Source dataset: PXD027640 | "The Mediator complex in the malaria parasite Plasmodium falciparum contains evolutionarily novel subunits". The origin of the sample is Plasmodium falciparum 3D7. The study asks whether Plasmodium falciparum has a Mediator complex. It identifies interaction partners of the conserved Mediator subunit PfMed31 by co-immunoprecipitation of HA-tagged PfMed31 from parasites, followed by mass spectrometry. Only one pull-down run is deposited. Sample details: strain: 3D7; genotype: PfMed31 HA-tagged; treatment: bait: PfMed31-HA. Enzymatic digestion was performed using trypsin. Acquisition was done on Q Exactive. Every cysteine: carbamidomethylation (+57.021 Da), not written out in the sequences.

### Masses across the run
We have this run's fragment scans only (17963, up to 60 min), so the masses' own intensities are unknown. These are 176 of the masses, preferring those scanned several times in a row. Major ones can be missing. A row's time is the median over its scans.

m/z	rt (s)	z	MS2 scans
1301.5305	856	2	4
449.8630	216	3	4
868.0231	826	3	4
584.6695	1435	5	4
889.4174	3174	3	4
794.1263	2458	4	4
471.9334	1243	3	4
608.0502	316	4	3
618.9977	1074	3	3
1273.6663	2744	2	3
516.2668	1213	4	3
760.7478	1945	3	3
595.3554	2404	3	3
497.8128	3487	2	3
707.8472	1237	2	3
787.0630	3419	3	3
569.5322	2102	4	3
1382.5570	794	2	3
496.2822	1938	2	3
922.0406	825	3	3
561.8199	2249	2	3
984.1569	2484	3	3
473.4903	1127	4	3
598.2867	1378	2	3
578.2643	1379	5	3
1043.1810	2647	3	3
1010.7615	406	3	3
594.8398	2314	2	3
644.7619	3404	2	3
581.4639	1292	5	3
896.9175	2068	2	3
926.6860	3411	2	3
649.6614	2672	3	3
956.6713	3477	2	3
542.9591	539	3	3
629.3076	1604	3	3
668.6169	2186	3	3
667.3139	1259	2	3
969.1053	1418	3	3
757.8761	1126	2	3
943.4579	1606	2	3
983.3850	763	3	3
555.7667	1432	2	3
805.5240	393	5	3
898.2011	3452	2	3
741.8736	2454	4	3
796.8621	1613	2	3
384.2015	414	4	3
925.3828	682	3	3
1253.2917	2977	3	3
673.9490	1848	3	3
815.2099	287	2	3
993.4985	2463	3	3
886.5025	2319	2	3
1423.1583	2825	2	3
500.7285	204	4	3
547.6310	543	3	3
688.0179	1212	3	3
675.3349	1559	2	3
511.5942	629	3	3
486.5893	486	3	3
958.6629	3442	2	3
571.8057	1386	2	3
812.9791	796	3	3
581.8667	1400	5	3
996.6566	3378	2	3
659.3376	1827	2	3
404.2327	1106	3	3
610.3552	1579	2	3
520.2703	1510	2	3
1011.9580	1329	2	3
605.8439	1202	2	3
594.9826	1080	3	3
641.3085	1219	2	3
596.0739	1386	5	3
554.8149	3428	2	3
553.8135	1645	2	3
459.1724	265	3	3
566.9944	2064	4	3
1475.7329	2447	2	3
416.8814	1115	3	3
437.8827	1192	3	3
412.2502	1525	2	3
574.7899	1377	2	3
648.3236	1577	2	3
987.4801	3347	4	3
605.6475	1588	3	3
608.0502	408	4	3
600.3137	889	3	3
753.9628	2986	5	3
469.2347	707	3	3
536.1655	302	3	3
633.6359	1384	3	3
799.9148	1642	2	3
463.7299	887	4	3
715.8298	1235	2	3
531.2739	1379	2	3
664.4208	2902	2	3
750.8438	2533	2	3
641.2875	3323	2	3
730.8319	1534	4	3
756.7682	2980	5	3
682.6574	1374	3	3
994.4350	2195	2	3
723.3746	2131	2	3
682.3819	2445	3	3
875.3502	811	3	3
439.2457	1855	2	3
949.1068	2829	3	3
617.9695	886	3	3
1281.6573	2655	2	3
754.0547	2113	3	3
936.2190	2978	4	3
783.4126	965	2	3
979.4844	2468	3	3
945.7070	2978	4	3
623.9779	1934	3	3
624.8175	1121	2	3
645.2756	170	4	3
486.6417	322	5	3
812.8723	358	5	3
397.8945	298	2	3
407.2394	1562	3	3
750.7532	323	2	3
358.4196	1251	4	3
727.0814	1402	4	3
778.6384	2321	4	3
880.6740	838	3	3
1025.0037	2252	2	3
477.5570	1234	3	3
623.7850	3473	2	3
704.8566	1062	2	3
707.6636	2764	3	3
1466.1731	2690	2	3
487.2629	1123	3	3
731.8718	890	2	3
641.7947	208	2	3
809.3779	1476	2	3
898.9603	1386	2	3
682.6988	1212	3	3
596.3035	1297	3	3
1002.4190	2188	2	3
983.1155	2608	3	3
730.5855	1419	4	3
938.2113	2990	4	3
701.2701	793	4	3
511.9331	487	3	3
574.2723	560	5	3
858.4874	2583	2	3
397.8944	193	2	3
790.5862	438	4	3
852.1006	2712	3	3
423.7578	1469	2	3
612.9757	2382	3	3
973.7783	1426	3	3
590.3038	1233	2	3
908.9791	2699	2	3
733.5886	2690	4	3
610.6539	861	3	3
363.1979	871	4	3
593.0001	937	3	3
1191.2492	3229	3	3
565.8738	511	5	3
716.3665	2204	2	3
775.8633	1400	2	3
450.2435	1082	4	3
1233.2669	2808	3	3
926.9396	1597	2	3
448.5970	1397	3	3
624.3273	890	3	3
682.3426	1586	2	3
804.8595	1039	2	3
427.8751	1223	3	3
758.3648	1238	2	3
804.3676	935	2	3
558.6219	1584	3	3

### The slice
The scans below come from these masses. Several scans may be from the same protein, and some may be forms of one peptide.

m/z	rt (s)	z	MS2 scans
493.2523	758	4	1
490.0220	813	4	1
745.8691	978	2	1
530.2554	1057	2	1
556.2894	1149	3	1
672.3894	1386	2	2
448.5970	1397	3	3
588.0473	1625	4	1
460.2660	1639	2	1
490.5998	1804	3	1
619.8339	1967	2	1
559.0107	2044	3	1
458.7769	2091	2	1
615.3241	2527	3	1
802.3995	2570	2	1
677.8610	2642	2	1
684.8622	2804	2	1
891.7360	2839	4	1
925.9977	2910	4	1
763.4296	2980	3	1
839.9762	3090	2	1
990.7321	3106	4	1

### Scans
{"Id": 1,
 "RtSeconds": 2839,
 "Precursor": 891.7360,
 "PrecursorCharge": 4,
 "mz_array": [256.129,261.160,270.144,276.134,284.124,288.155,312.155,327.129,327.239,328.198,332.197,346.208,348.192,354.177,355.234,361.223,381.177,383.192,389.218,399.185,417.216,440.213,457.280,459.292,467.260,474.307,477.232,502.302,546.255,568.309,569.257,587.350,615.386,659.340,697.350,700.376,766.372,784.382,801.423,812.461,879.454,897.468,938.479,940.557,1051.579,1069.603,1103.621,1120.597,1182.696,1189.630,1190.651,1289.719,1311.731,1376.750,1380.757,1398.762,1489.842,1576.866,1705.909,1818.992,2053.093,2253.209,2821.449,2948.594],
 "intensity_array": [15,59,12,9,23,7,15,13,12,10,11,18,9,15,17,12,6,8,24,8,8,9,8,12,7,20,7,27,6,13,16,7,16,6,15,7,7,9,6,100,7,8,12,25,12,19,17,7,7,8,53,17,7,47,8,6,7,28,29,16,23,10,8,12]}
Assignment: LFAGLIKPDNLESLSFLESLSVSYKPQQIQAK
P(correct): 0.99
Source protein: ABC transporter E family member 1, putative (PF3D7_1368200, Q8I6Z4)
Peak annotations: {"b2": 261.160, "SLS-18 internal": 270.144, "FAG internal": 276.134, "SLS internal": 288.155, "PDN internal": 327.129, "y3-18": 328.198, "b3": 332.197, "y3": 346.208, "LSF internal": 348.192, "PQQ internal": 354.177, "AGLI internal": 355.234, "a4": 361.223, "b4": 389.218, "PDNL internal": 440.213, "y4": 459.292, "PQQI internal": 467.260, "a5": 474.307, "SFLE internal": 477.232, "b5": 502.302, "PDNLE internal": 569.257, "y5": 587.350, "b6": 615.386, "y7": 812.461, "y8": 940.557, "b10": 1069.603, "y9": 1103.621, "b11": 1182.696, "y10": 1190.651, "y11": 1289.719, "b12": 1311.731, "y12": 1376.750, "b13-18": 1380.757, "b13": 1398.762, "y13": 1489.842, "y14": 1576.866, "y15": 1705.909, "y16": 1818.992, "y18": 2053.093, "y20": 2253.209, "y25": 2821.449}

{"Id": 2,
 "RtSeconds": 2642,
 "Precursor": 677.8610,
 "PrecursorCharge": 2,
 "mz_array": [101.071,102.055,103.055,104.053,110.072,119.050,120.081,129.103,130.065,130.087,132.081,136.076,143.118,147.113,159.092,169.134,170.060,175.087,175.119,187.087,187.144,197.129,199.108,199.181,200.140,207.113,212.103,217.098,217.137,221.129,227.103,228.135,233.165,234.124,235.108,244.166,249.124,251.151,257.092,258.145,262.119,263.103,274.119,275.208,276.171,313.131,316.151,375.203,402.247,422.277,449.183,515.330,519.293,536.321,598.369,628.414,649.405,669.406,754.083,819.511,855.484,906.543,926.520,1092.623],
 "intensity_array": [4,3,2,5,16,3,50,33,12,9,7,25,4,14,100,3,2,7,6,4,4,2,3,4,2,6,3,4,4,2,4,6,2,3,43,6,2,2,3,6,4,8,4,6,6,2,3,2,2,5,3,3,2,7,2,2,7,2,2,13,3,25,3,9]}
Assignment: DFWSGILNFKK
P(correct): 0.99
Source protein: Lysine decarboxylase-like protein, putative (PF3D7_0413700, Q8I1V0)
Peak annotations: {"Imm-F": 120.081, "y1-18": 129.103, "y1-17": 130.087, "y1": 147.113, "Imm-W": 159.092, "LN-28 internal": 200.140, "LN internal": 228.135, "NF-28 internal": 234.124, "a2": 235.108, "SGI internal": 258.145, "NF internal": 262.119, "b2": 263.103, "WS internal": 274.119, "y2": 275.208, "FK internal": 276.171, "LNF internal": 375.203, "y3": 422.277, "b3": 449.183, "y4-17": 519.293, "y4": 536.321, "y5": 649.405, "y7": 819.511, "y8": 906.543, "y9": 1092.623}

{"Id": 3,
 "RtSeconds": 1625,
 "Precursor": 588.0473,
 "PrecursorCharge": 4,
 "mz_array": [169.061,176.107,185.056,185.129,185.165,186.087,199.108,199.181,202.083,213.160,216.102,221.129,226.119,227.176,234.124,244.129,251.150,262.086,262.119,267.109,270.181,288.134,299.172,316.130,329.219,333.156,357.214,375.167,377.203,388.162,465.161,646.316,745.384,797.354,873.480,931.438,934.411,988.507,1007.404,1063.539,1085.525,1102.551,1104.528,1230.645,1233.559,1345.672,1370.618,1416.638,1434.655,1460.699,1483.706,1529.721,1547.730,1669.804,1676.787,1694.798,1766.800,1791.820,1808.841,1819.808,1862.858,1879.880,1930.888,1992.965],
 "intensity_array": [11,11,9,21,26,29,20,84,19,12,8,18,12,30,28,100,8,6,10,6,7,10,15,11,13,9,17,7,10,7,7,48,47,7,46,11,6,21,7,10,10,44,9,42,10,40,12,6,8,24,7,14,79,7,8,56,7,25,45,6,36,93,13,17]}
Assignment: unknown

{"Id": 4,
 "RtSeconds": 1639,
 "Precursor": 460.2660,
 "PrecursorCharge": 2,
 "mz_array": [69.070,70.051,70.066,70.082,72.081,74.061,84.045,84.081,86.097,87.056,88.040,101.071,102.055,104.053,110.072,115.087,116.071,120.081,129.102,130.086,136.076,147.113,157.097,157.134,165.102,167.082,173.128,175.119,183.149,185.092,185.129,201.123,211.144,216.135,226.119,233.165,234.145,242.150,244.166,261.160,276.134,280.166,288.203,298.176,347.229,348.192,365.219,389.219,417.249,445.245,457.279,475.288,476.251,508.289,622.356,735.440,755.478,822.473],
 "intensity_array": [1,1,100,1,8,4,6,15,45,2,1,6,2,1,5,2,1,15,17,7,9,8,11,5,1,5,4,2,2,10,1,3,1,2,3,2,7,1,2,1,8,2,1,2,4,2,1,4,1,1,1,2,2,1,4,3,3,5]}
Assignment: PSLFQLSK
P(correct): 0.90
Peak annotations: {"Imm-P": 70.066, "Imm-Q-17": 84.045, "Imm-K-17": 84.081, "Imm-L/I": 86.097, "Imm-Q": 101.071, "Imm-F": 120.081, "y1-18": 129.102, "y1-17": 130.086, "y1": 147.113, "a2": 157.097, "b2-18": 167.082, "SL-28 internal": 173.128, "b2": 185.092, "SL internal": 201.123, "y2-18": 216.135, "LF-28 internal": 233.165, "y2": 234.145, "QL internal": 242.150, "LF internal": 261.160, "FQ internal": 276.134, "b3-18": 280.166, "b3": 298.176, "y3": 347.229, "SLF internal": 348.192, "LFQ internal": 389.219, "a4": 417.249, "b4": 445.245, "y4-18": 457.279, "y4": 475.288, "SLFQ internal": 476.251, "y5": 622.356, "y6": 735.440, "y7": 822.473}

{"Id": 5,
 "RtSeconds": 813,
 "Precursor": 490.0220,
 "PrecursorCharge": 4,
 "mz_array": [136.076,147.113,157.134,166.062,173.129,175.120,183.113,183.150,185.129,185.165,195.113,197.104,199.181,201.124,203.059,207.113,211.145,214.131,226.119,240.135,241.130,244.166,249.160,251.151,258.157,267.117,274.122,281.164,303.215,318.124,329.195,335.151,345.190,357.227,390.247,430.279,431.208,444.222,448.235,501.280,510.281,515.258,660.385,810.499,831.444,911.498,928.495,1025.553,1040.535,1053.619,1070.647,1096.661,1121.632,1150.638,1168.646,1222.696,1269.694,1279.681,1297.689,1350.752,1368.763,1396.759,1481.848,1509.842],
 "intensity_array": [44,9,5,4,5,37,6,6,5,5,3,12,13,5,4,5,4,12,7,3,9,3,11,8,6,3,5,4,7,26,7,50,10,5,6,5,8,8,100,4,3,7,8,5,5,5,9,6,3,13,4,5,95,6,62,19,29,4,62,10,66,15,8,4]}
Assignment: no confident match

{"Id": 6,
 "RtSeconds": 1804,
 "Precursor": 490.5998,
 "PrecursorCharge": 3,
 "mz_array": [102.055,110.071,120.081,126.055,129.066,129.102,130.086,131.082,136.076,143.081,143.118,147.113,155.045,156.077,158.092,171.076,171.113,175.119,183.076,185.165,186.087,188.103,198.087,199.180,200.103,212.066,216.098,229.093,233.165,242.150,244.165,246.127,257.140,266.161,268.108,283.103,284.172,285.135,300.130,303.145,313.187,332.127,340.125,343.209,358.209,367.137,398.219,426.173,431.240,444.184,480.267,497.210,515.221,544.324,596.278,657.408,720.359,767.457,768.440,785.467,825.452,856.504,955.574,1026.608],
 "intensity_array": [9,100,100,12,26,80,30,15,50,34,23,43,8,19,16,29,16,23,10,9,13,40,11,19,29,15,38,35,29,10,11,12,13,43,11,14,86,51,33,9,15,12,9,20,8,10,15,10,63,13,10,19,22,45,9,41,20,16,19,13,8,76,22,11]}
Assignment: NTNNAVAQLIFHK
P(correct): 0.99
Source protein: Ribosome assembly protein RRB1, putative (PF3D7_0816000, Q8IAZ7)
Peak annotations: {"Imm-H": 110.071, "Imm-F": 120.081, "y1-18": 129.102, "y1-17": 130.086, "AV-28 internal": 143.118, "y1": 147.113, "NA-28 internal": 158.092, "AV internal": 171.113, "NA internal": 186.087, "a2": 188.103, "b2-18": 198.087, "AQ internal": 200.103, "b2": 216.098, "NN internal": 229.093, "QL internal": 242.150, "FH-28 internal": 257.140, "y2-18": 266.161, "y2": 284.172, "FH internal": 285.135, "NNA internal": 300.130, "AQL internal": 313.187, "IFH internal": 398.219, "b4-18": 426.173, "y3": 431.240, "b4": 444.184, "b5-18": 497.210, "b5": 515.221, "y4": 544.324, "b6-18": 596.278, "y5": 657.408, "y6-17": 768.440, "y6": 785.467, "y7": 856.504, "y8": 955.574, "y9": 1026.608}

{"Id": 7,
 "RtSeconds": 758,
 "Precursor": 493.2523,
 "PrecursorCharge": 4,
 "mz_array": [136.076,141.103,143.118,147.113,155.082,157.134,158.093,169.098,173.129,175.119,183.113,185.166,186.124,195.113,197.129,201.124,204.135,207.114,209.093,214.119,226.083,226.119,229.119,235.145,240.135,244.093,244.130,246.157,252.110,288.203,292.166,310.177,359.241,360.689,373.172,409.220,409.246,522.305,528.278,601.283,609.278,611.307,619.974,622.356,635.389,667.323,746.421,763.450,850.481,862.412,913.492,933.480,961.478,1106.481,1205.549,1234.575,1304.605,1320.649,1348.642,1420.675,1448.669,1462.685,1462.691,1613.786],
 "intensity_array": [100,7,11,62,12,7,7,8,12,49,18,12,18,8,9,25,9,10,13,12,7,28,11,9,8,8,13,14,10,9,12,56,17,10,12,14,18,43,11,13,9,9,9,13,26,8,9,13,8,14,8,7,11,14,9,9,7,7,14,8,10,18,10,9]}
Assignment: LDKEDNRWPGHNVVYK
P(correct): 0.99
Source protein: Phosphoglycerate mutase (PF3D7_1120100, Q8IIG6)
Peak annotations: {"Imm-Y": 136.076, "y1": 147.113, "a2": 201.124, "b2": 229.119, "y2-18": 292.166, "y2": 310.177, "DKE internal": 373.172, "y3": 409.246, "b5": 601.283, "y5": 622.356, "y8": 913.492, "a11": 1320.649, "b11": 1348.642, "b12": 1462.685, "y13": 1613.786}

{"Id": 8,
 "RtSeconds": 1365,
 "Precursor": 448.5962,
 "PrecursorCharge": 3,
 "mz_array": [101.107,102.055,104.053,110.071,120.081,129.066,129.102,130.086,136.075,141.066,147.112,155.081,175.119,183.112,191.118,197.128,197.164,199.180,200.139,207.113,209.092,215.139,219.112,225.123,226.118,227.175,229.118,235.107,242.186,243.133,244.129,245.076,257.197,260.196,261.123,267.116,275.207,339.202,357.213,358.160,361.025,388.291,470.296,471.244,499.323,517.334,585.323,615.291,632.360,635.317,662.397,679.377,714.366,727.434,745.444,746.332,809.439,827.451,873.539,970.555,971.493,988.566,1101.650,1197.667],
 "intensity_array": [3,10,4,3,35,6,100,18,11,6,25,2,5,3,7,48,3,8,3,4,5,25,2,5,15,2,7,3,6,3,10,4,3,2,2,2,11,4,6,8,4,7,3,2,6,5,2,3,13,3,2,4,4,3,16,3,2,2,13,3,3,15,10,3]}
Assignment: no confident match
Several fragments fit a peptide of similar m/z: ELLDKLDELKK [z=3] - y1 147.112, b2 243.133, y2 275.207, y3 388.291, b4 471.244, y4 517.334, y5 632.360, y6 745.444, b7 827.451, y7 873.539, y8 988.566, y9 1101.650, b10 1197.667

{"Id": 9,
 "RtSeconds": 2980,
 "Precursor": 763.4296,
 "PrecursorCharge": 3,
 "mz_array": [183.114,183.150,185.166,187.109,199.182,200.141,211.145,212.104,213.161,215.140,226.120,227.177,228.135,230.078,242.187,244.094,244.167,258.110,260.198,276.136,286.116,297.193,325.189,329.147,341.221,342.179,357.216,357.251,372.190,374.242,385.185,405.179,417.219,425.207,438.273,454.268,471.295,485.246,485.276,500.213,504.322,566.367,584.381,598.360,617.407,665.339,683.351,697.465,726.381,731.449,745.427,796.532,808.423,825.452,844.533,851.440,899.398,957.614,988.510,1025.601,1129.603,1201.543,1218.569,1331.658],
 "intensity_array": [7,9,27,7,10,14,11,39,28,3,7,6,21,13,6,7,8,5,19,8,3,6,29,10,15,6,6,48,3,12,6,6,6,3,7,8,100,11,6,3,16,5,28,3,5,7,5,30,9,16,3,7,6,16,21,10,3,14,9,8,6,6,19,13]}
Assignment: IKQDLFDNEDIILNLFPLK
P(correct): 0.90
Source protein: Uncharacterized protein (PF3D7_1366300, A0A5K1K933)
Peak annotations: {"b2": 242.187, "y2": 260.198, "ILN internal": 341.221, "y3": 357.251, "KQD internal": 372.190, "b4": 485.276, "y4": 504.322, "b5": 598.360, "y5": 617.407, "y6": 731.449, "b6": 745.427, "y7": 844.533, "y8": 957.614, "b10-17": 1201.543, "b10": 1218.569, "b11": 1331.658}

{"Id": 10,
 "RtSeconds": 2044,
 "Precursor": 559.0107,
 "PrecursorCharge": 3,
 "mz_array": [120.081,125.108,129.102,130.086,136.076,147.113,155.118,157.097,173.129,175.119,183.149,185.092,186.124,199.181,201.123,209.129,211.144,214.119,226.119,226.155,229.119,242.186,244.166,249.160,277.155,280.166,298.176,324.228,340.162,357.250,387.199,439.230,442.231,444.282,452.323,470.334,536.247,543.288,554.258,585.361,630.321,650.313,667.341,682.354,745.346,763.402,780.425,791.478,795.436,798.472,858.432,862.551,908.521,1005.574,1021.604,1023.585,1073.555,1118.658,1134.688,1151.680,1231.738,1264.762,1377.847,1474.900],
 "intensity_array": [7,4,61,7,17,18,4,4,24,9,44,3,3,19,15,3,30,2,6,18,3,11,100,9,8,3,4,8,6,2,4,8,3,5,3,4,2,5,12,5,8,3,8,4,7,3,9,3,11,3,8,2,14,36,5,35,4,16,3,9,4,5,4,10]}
Assignment: LSPIIKPQNVDLIPK
P(correct): 0.99
Source protein: ABC transporter E family member 1, putative (PF3D7_1368200, Q8I6Z4)
Peak annotations: {"y1-18": 129.102, "y1-17": 130.086, "y1": 147.113, "SP-28 internal": 157.097, "a2": 173.129, "PI-28 internal": 183.149, "SP internal": 185.092, "NV-28 internal": 186.124, "b2": 201.123, "PI internal": 211.144, "NV internal": 214.119, "PQ internal": 226.119, "y2-18": 226.155, "DL internal": 229.119, "IK internal": 242.186, "y2": 244.166, "b3-18": 280.166, "b3": 298.176, "PII internal": 324.228, "PQN internal": 340.162, "y3": 357.250, "PQNV internal": 439.230, "NVDL internal": 442.231, "y4-18": 452.323, "y4": 470.334, "PQNVD internal": 554.258, "y5": 585.361, "PQNVDL internal": 667.341, "y7": 798.472, "y8-18": 908.521, "y9-18": 1005.574, "y9": 1023.585, "y10": 1151.680, "y11": 1264.762, "y12": 1377.847, "y13": 1474.900}

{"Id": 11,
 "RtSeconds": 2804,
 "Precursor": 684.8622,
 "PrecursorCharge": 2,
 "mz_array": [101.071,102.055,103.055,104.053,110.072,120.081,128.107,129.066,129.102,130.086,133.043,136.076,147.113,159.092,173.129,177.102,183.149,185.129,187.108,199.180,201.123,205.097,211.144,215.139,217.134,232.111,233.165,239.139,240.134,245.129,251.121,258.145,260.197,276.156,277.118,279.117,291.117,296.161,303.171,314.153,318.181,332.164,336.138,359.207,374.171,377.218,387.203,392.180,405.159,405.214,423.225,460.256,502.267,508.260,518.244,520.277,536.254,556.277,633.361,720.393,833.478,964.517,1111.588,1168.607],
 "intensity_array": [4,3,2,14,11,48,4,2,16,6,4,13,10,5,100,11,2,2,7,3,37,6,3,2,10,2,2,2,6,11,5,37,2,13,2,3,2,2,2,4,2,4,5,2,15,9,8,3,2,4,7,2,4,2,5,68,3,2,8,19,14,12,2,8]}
Assignment: SLGFMISLPFEK
P(correct): 0.99
Source protein: Lysine decarboxylase-like protein, putative (PF3D7_0413700, Q8I1V0)
Peak annotations: {"Imm-E": 102.055, "Imm-M": 104.053, "Imm-F": 120.081, "y1-18": 129.102, "y1-17": 130.086, "y1": 147.113, "a2": 173.129, "GF-28 internal": 177.102, "LP-28 internal": 183.149, "b2": 201.123, "GF internal": 205.097, "LP internal": 211.144, "PF-28 internal": 217.134, "b3-18": 240.134, "PF internal": 245.129, "FM-28 internal": 251.121, "b3": 258.145, "y2": 276.156, "FE internal": 277.118, "FM internal": 279.117, "MIS-18 internal": 314.153, "LGF internal": 318.181, "MIS internal": 332.164, "GFM internal": 336.138, "PFE internal": 374.171, "a4": 377.218, "b4-18": 387.203, "b4": 405.214, "y3": 423.225, "y4-18": 502.267, "a5": 508.260, "b5-18": 518.244, "y4": 520.277, "b5": 536.254, "y5": 633.361, "y6": 720.393, "y7": 833.478, "y8": 964.517, "y9": 1111.588, "y10": 1168.607}

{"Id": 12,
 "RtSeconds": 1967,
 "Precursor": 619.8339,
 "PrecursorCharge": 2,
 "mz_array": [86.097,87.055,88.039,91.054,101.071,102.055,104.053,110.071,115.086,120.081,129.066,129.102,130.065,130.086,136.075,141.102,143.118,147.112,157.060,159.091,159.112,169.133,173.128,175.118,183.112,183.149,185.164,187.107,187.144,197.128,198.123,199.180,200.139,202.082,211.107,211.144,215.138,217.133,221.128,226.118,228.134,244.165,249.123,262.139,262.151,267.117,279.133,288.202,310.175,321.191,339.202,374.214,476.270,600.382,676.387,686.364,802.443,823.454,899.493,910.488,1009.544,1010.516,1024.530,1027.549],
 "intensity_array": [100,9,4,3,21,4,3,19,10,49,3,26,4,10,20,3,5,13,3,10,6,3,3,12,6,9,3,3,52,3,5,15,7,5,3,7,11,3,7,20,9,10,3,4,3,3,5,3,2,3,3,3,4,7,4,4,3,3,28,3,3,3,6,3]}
Assignment: TLNSFSLTIDK
P(correct): 0.99
Source protein: ABC transporter E family member 1, putative (PF3D7_1368200, Q8I6Z4)
Peak annotations: {"Imm-L/I": 86.097, "Imm-N": 87.055, "Imm-D": 88.039, "Imm-F": 120.081, "y1-18": 129.102, "y1-17": 130.086, "y1": 147.112, "a2": 187.144, "b2-18": 197.128, "LN-28 internal": 200.139, "NS internal": 202.082, "b2": 215.138, "LN internal": 228.134, "y2": 262.139, "y4": 476.270, "y6": 676.387, "y7": 823.454, "y8": 910.488, "y9": 1024.530}

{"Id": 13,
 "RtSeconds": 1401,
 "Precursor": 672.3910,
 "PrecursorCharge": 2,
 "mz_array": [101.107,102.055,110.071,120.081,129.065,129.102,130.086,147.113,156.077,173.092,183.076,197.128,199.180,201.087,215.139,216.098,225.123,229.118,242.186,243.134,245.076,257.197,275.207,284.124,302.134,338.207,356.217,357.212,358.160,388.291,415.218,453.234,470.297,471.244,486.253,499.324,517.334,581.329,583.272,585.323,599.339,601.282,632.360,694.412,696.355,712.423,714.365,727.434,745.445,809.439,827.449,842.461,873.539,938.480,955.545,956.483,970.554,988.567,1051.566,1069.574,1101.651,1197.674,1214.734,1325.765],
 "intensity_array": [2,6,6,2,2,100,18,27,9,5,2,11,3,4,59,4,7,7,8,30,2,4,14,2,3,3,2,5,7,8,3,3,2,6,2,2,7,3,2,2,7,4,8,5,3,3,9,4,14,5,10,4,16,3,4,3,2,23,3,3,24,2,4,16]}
Assignment: ELLDKLDELKK
P(correct): 0.99
Source protein: 60S ribosomal protein L35, putative (PF3D7_1124900, Q8IIB4)
Peak annotations: {"Imm-K": 101.107, "a1": 102.055, "y1-18": 129.102, "y1-17": 130.086, "y1": 147.113, "a2": 215.139, "b2-18": 225.123, "LD internal": 229.118, "KL internal": 242.186, "b2": 243.134, "DE internal": 245.076, "y2-18": 257.197, "y2": 275.207, "b3-18": 338.207, "b3": 356.217, "LDK internal": 357.212, "LDE internal": 358.160, "y3": 388.291, "b4-18": 453.234, "LLDK internal": 470.297, "b4": 471.244, "KLDE internal": 486.253, "y4-18": 499.324, "y4": 517.334, "b5-18": 581.329, "b5": 599.339, "y5": 632.360, "b6-18": 694.412, "b6": 712.423, "y6-18": 727.434, "y6": 745.445, "b7-18": 809.439, "b7": 827.449, "y7": 873.539, "b8-18": 938.480, "b8": 956.483, "y8-18": 970.554, "y8": 988.567, "b9-18": 1051.566, "b9": 1069.574, "y9": 1101.651, "b10": 1197.674, "y10": 1214.734}

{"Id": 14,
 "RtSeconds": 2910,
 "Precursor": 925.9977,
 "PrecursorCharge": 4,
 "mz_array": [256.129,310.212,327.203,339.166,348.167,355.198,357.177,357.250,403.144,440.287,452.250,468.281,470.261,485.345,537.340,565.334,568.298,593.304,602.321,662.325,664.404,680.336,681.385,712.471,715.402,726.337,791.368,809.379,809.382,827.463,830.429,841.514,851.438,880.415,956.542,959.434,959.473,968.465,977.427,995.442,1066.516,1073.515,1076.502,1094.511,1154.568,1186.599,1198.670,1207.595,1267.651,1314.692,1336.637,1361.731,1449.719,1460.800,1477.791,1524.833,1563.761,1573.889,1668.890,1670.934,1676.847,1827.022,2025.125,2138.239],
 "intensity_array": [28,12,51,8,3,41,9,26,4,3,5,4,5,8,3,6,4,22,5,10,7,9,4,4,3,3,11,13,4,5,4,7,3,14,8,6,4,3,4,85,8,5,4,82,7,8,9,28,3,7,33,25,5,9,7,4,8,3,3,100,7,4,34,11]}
Assignment: HLDNLSEADVLELNIPTGVPLVYELDENLKPIK
P(correct): 0.99
Source protein: Phosphoglycerate mutase (PF3D7_1120100, Q8IIG6)
Peak annotations: {"PTG internal": 256.129, "VPL internal": 310.212, "ELN-18 internal": 339.166, "b3-18": 348.167, "PTGV internal": 355.198, "ELN internal": 357.177, "y3": 357.250, "SEAD internal": 403.144, "PTGVP internal": 452.250, "y8-17(2+)": 470.261, "y4": 485.345, "PTGVPL internal": 565.334, "b5": 593.304, "PLVYE internal": 602.321, "b6-18": 662.325, "b6": 680.336, "y6": 712.471, "PLVYEL internal": 715.402, "b7-18": 791.368, "b7": 809.379, "y14-17(2+)": 827.463, "y7": 841.514, "b8": 880.415, "y8": 956.542, "b9-18": 977.427, "b9": 995.442, "a10": 1066.516, "b10-18": 1076.502, "b10": 1094.511, "y10": 1198.670, "b11": 1207.595, "b12": 1336.637, "y11": 1361.731, "b13": 1449.719, "y12": 1460.800, "b14": 1563.761, "y13": 1573.889, "y14": 1670.934, "b15": 1676.847, "y16": 1827.022, "y18": 2025.125}

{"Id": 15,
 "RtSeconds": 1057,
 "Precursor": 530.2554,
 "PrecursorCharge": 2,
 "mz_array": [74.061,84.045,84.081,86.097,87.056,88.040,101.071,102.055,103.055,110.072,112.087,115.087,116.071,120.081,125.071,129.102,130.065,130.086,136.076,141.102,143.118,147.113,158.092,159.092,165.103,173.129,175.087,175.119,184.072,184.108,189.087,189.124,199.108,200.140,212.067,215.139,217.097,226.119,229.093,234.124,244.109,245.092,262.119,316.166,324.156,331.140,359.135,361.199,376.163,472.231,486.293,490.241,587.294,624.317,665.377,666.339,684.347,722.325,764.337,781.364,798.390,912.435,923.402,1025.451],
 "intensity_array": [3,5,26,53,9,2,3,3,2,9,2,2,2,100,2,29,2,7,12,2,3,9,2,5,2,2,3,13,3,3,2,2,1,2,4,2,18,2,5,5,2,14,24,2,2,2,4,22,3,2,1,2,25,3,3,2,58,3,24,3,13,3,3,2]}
Assignment: FNNPPEWR
P(correct): 0.99
Source protein: ABC transporter E family member 1, putative (PF3D7_1368200, Q8I6Z4)
Peak annotations: {"Imm-E-18": 84.045, "Imm-N": 87.056, "Imm-E": 102.055, "Imm-R-17": 112.087, "Imm-F": 120.081, "y1-17": 158.092, "Imm-W": 159.092, "y1": 175.119, "NN internal": 229.093, "a2": 234.124, "b2-18": 244.109, "b2-17": 245.092, "b2": 262.119, "PPE internal": 324.156, "b3-17": 359.135, "y2": 361.199, "b3": 376.163, "y3-18": 472.231, "y3": 490.241, "y4": 587.294, "y5-18": 666.339, "y5": 684.347, "y6-17": 781.364, "y6": 798.390, "y7": 912.435}

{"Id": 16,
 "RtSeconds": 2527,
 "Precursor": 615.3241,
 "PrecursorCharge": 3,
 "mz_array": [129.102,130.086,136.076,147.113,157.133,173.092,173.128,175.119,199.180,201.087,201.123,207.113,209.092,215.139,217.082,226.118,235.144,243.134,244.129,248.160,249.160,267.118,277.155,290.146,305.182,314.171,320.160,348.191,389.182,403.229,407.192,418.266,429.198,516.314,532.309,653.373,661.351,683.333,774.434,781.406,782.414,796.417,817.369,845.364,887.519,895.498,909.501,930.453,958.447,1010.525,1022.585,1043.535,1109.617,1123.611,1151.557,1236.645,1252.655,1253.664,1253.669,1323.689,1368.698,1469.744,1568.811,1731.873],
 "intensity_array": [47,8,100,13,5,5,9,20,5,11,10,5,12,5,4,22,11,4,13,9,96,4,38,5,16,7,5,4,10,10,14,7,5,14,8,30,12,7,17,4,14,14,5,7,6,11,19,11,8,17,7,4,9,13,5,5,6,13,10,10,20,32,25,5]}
Assignment: DKYIAELDLEHLLDR picked at isotope +1
P(correct): 0.99
Source protein: ABC transporter E family member 1, putative (PF3D7_1368200, Q8I6Z4)
Peak annotations: {"Imm-Y": 136.076, "y1": 175.119, "b2-18": 226.118, "b2": 244.129, "y2": 290.146, "IAE internal": 314.171, "YIA internal": 348.191, "b3-18": 389.182, "y3": 403.229, "b3": 407.192, "AELD internal": 429.198, "y4": 516.314, "y5": 653.373, "y6": 782.414, "y7": 895.498, "b8-18": 930.453, "y8": 1010.525, "b9-18": 1043.535, "y9": 1123.611, "y10": 1252.655, "y10 isotope": 1253.664, "y11": 1323.689}

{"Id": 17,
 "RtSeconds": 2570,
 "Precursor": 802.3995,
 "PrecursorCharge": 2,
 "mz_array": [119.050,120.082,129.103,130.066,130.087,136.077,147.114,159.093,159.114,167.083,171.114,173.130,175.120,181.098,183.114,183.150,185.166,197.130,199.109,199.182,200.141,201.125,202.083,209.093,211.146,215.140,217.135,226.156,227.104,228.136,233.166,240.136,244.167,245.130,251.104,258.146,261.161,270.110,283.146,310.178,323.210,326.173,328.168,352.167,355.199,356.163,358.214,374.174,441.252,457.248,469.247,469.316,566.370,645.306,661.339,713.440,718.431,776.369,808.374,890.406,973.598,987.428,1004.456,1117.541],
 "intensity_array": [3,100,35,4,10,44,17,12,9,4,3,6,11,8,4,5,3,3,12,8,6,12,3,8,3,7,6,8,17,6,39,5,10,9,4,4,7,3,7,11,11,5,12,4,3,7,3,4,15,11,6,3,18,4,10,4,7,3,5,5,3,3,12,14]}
Assignment: EPFIINNDGFFYK
P(correct): 0.90
Source protein: Uncharacterized protein (PF3D7_1366300, A0A5K1K933)
Peak annotations: {"Imm-F": 120.082, "y1-18": 129.103, "y1-17": 130.087, "Imm-Y": 136.077, "y1": 147.114, "a2": 199.109, "IN-28 internal": 200.141, "b2-18": 209.093, "PF-28 internal": 217.135, "b2": 227.104, "IN internal": 228.136, "FI-28 internal": 233.166, "PF internal": 245.130, "FI internal": 261.161, "y2": 310.178, "GFF internal": 352.167, "b3-18": 356.163, "PFI internal": 358.214, "b3": 374.174, "y3": 457.248, "b4-18": 469.247, "y5": 661.339, "y6": 776.369, "y7": 890.406, "y8-17": 987.428, "y8": 1004.456, "y9": 1117.541}

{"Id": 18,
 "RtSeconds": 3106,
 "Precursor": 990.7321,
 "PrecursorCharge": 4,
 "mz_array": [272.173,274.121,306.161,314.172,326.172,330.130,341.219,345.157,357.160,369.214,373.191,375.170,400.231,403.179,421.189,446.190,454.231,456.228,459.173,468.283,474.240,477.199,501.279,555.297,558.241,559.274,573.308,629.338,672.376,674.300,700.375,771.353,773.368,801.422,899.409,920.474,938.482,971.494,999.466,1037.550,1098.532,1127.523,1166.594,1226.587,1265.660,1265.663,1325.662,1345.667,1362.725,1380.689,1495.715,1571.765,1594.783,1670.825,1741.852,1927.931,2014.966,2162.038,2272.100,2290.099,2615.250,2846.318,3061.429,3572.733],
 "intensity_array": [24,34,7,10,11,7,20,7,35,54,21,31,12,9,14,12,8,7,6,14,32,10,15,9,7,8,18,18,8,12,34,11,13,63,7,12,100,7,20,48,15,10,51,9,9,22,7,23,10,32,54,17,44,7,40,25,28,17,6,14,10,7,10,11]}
Assignment: none found

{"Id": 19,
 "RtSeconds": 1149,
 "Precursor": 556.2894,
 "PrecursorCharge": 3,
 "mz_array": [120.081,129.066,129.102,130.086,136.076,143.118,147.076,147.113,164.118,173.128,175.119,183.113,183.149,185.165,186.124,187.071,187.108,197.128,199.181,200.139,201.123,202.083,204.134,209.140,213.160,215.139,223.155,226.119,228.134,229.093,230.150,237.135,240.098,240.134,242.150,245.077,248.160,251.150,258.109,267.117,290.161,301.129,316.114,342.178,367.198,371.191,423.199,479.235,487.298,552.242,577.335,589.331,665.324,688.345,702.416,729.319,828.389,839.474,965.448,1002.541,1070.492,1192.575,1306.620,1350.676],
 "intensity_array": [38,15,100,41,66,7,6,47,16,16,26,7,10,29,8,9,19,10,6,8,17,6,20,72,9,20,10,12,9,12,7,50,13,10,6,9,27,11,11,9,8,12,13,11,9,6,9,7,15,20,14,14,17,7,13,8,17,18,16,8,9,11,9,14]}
Assignment: HVADEIYHINNITK
P(correct): 0.99
Source protein: Protein GCN20 (PF3D7_1121700, Q8IIE9)
Peak annotations: {"y1-18": 129.102, "y1-17": 130.086, "Imm-Y": 136.076, "y1": 147.113, "AD internal": 187.071, "IT-18 internal": 197.128, "IN-28 internal": 200.139, "a2": 209.140, "IT internal": 215.139, "HI-28 internal": 223.155, "IN internal": 228.134, "NN internal": 229.093, "y2-18": 230.150, "b2": 237.135, "DE internal": 245.077, "y2": 248.160, "HI internal": 251.150, "b3-18": 290.161, "YH internal": 301.129, "ADE internal": 316.114, "INN internal": 342.178, "b4": 423.199, "HINN internal": 479.235, "b5": 552.242, "y5": 589.331, "b6": 665.324, "y6": 702.416, "b7": 828.389, "y7": 839.474, "b8": 965.448, "y8": 1002.541, "b10": 1192.575, "b11": 1306.620}

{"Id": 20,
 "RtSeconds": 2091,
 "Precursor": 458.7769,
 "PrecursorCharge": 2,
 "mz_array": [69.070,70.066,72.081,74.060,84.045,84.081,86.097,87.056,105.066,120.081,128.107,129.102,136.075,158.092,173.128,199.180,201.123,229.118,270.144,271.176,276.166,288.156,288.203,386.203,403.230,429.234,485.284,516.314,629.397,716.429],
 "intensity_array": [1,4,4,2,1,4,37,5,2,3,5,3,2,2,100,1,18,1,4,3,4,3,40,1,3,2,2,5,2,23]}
Assignment: SISILDIR
P(correct): 0.98
Source protein: Ribosome assembly protein RRB1, putative (PF3D7_0816000, Q8IAZ7)
Peak annotations: {"Imm-L/I": 86.097, "y1-17": 158.092, "a2": 173.128, "b2": 201.123, "LD internal": 229.118, "b3-18": 270.144, "y2-17": 271.176, "b3": 288.156, "y2": 288.203, "y3-17": 386.203, "y3": 403.230, "SILD internal": 429.234, "y4": 516.314, "y5": 629.397, "y6": 716.429}

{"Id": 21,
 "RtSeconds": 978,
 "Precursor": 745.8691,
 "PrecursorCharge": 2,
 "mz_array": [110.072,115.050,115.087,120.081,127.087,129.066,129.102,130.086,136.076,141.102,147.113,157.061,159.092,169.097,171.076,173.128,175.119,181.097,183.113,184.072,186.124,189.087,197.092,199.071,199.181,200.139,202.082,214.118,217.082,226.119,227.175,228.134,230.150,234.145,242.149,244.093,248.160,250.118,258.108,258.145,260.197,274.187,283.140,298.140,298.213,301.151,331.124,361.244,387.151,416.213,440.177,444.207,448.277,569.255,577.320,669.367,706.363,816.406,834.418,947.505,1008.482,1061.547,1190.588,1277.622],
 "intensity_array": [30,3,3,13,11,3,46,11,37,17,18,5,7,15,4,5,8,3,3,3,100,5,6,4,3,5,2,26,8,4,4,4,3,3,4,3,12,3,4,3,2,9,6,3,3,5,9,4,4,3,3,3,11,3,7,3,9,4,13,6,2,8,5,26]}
Assignment: NVSENIQEESITK
P(correct): 0.99
Source protein: Uncharacterized protein (PF3D7_1366300, A0A5K1K933)
Peak annotations: {"y1-18": 129.102, "y1-17": 130.086, "y1": 147.113, "a2": 186.124, "SE-28 internal": 189.087, "b2-17": 197.092, "SE-18 internal": 199.071, "NI-28 internal": 200.139, "b2": 214.118, "SE internal": 217.082, "NI internal": 228.134, "y2-18": 230.150, "IQ internal": 242.149, "EN internal": 244.093, "y2": 248.160, "QE internal": 258.108, "b3-18": 283.140, "b3": 301.151, "SEN internal": 331.124, "y3": 361.244, "QEE internal": 387.151, "SENI internal": 444.207, "y4": 448.277, "y5": 577.320, "y6": 706.363, "y7-18": 816.406, "y7": 834.418, "y8": 947.505, "y9": 1061.547, "y10": 1190.588, "y11": 1277.622}

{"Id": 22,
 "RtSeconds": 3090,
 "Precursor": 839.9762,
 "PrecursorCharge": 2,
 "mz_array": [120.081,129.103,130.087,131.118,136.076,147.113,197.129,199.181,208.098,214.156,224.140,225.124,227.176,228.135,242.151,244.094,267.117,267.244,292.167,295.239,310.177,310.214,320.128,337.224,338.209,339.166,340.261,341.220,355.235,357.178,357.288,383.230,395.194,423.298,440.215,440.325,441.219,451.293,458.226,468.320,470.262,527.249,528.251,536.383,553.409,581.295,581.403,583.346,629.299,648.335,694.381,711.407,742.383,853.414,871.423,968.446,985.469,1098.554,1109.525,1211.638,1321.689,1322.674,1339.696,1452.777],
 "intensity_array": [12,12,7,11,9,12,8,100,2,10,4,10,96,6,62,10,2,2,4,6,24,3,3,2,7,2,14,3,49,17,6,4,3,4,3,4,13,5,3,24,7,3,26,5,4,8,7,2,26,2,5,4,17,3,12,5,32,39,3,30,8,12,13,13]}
Assignment: LIIQLLNELTSMYK
P(correct): 0.99
Source protein: Uncharacterized protein (PF3D7_1366300, A0A5K1K933)
Peak annotations: {"y1-18": 129.103, "y1-17": 130.087, "Imm-Y": 136.076, "y1": 147.113, "a2": 199.181, "IQ-28 internal": 214.156, "b2": 227.176, "LN internal": 228.135, "IQ internal": 242.151, "NE internal": 244.094, "y2-18": 292.167, "y2": 310.177, "TSM internal": 320.128, "LNE-18 internal": 339.166, "b3": 340.261, "LLN internal": 341.220, "IIQ internal": 355.235, "LNE internal": 357.178, "a4": 440.325, "y3": 441.219, "b4-17": 451.293, "NELT internal": 458.226, "b4": 468.320, "LLNE internal": 470.262, "y4": 528.251, "a5": 553.409, "b5": 581.403, "y5": 629.299, "y6": 742.383, "y7-18": 853.414, "y7": 871.423, "y8-17": 968.446, "y8": 985.469, "y9": 1098.554, "y10": 1211.638, "y11-18": 1321.689, "y11-17": 1322.674, "y11": 1339.696, "y12": 1452.777}

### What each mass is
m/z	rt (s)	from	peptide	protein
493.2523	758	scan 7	LDKEDNRWPGHNVVYK	Phosphoglycerate mutase (Q8IIG6)
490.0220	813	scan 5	not assigned	-
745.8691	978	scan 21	NVSENIQEESITK	Uncharacterized protein (A0A5K1K933)
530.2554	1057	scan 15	FNNPPEWR	ABC transporter E family member 1, putative (Q8I6Z4)
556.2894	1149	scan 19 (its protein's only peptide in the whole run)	HVADEIYHINNITK	Protein GCN20 (Q8IIE9) (rests on one peptide)
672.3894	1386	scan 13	ELLDKLDELKK	60S ribosomal protein L35, putative (Q8IIB4)
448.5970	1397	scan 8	not assigned	-
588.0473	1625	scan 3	not assigned	-
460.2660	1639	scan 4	PSLFQLSK	-
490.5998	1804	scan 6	NTNNAVAQLIFHK	Ribosome assembly protein RRB1, putative (Q8IAZ7)
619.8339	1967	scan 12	TLNSFSLTIDK	ABC transporter E family member 1, putative (Q8I6Z4)
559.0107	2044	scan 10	LSPIIKPQNVDLIPK	ABC transporter E family member 1, putative (Q8I6Z4)
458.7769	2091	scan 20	SISILDIR	Ribosome assembly protein RRB1, putative (Q8IAZ7)
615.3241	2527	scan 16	DKYIAELDLEHLLDR picked at isotope +1	ABC transporter E family member 1, putative (Q8I6Z4)
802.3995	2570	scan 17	EPFIINNDGFFYK	Uncharacterized protein (A0A5K1K933)
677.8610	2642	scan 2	DFWSGILNFKK	Lysine decarboxylase-like protein, putative (Q8I1V0)
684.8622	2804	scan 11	SLGFMISLPFEK	Lysine decarboxylase-like protein, putative (Q8I1V0)
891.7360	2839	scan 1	LFAGLIKPDNLESLSFLESLSVSYKPQQIQAK	ABC transporter E family member 1, putative (Q8I6Z4)
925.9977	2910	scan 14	HLDNLSEADVLELNIPTGVPLVYELDENLKPIK	Phosphoglycerate mutase (Q8IIG6)
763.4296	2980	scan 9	IKQDLFDNEDIILNLFPLK	Uncharacterized protein (A0A5K1K933)
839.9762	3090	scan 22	LIIQLLNELTSMYK	Uncharacterized protein (A0A5K1K933)
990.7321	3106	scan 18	not assigned	-

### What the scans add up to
- Scans 1, 10, 12, 15 and 16: 5 peptides of ABC transporter E family member 1, putative (PF3D7_1368200, Q8I6Z4). These scans cover residues 148-155, 178-192, 212-226, 373-383 and 408-439 of its 619 residues.
- Scans 2 and 11: 2 peptides of Lysine decarboxylase-like protein, putative (PF3D7_0413700, Q8I1V0). These scans cover residues 203-214 and 282-292 of its 338 residues.
- Scans 6 and 20: 2 peptides of Ribosome assembly protein RRB1, putative (PF3D7_0816000, Q8IAZ7). These scans cover residues 335-342 and 392-404 of its 491 residues.
- Scans 7 and 14: 2 peptides of Phosphoglycerate mutase (PF3D7_1120100, Q8IIG6). These scans cover residues 126-141 and 194-226 of its 250 residues.
- Scans 9, 17, 21 and 22: 4 peptides of Uncharacterized protein (PF3D7_1366300, A0A5K1K933). These scans cover residues 406-418, 494-507, 1430-1448 and 1669-1681 of its 4136 residues.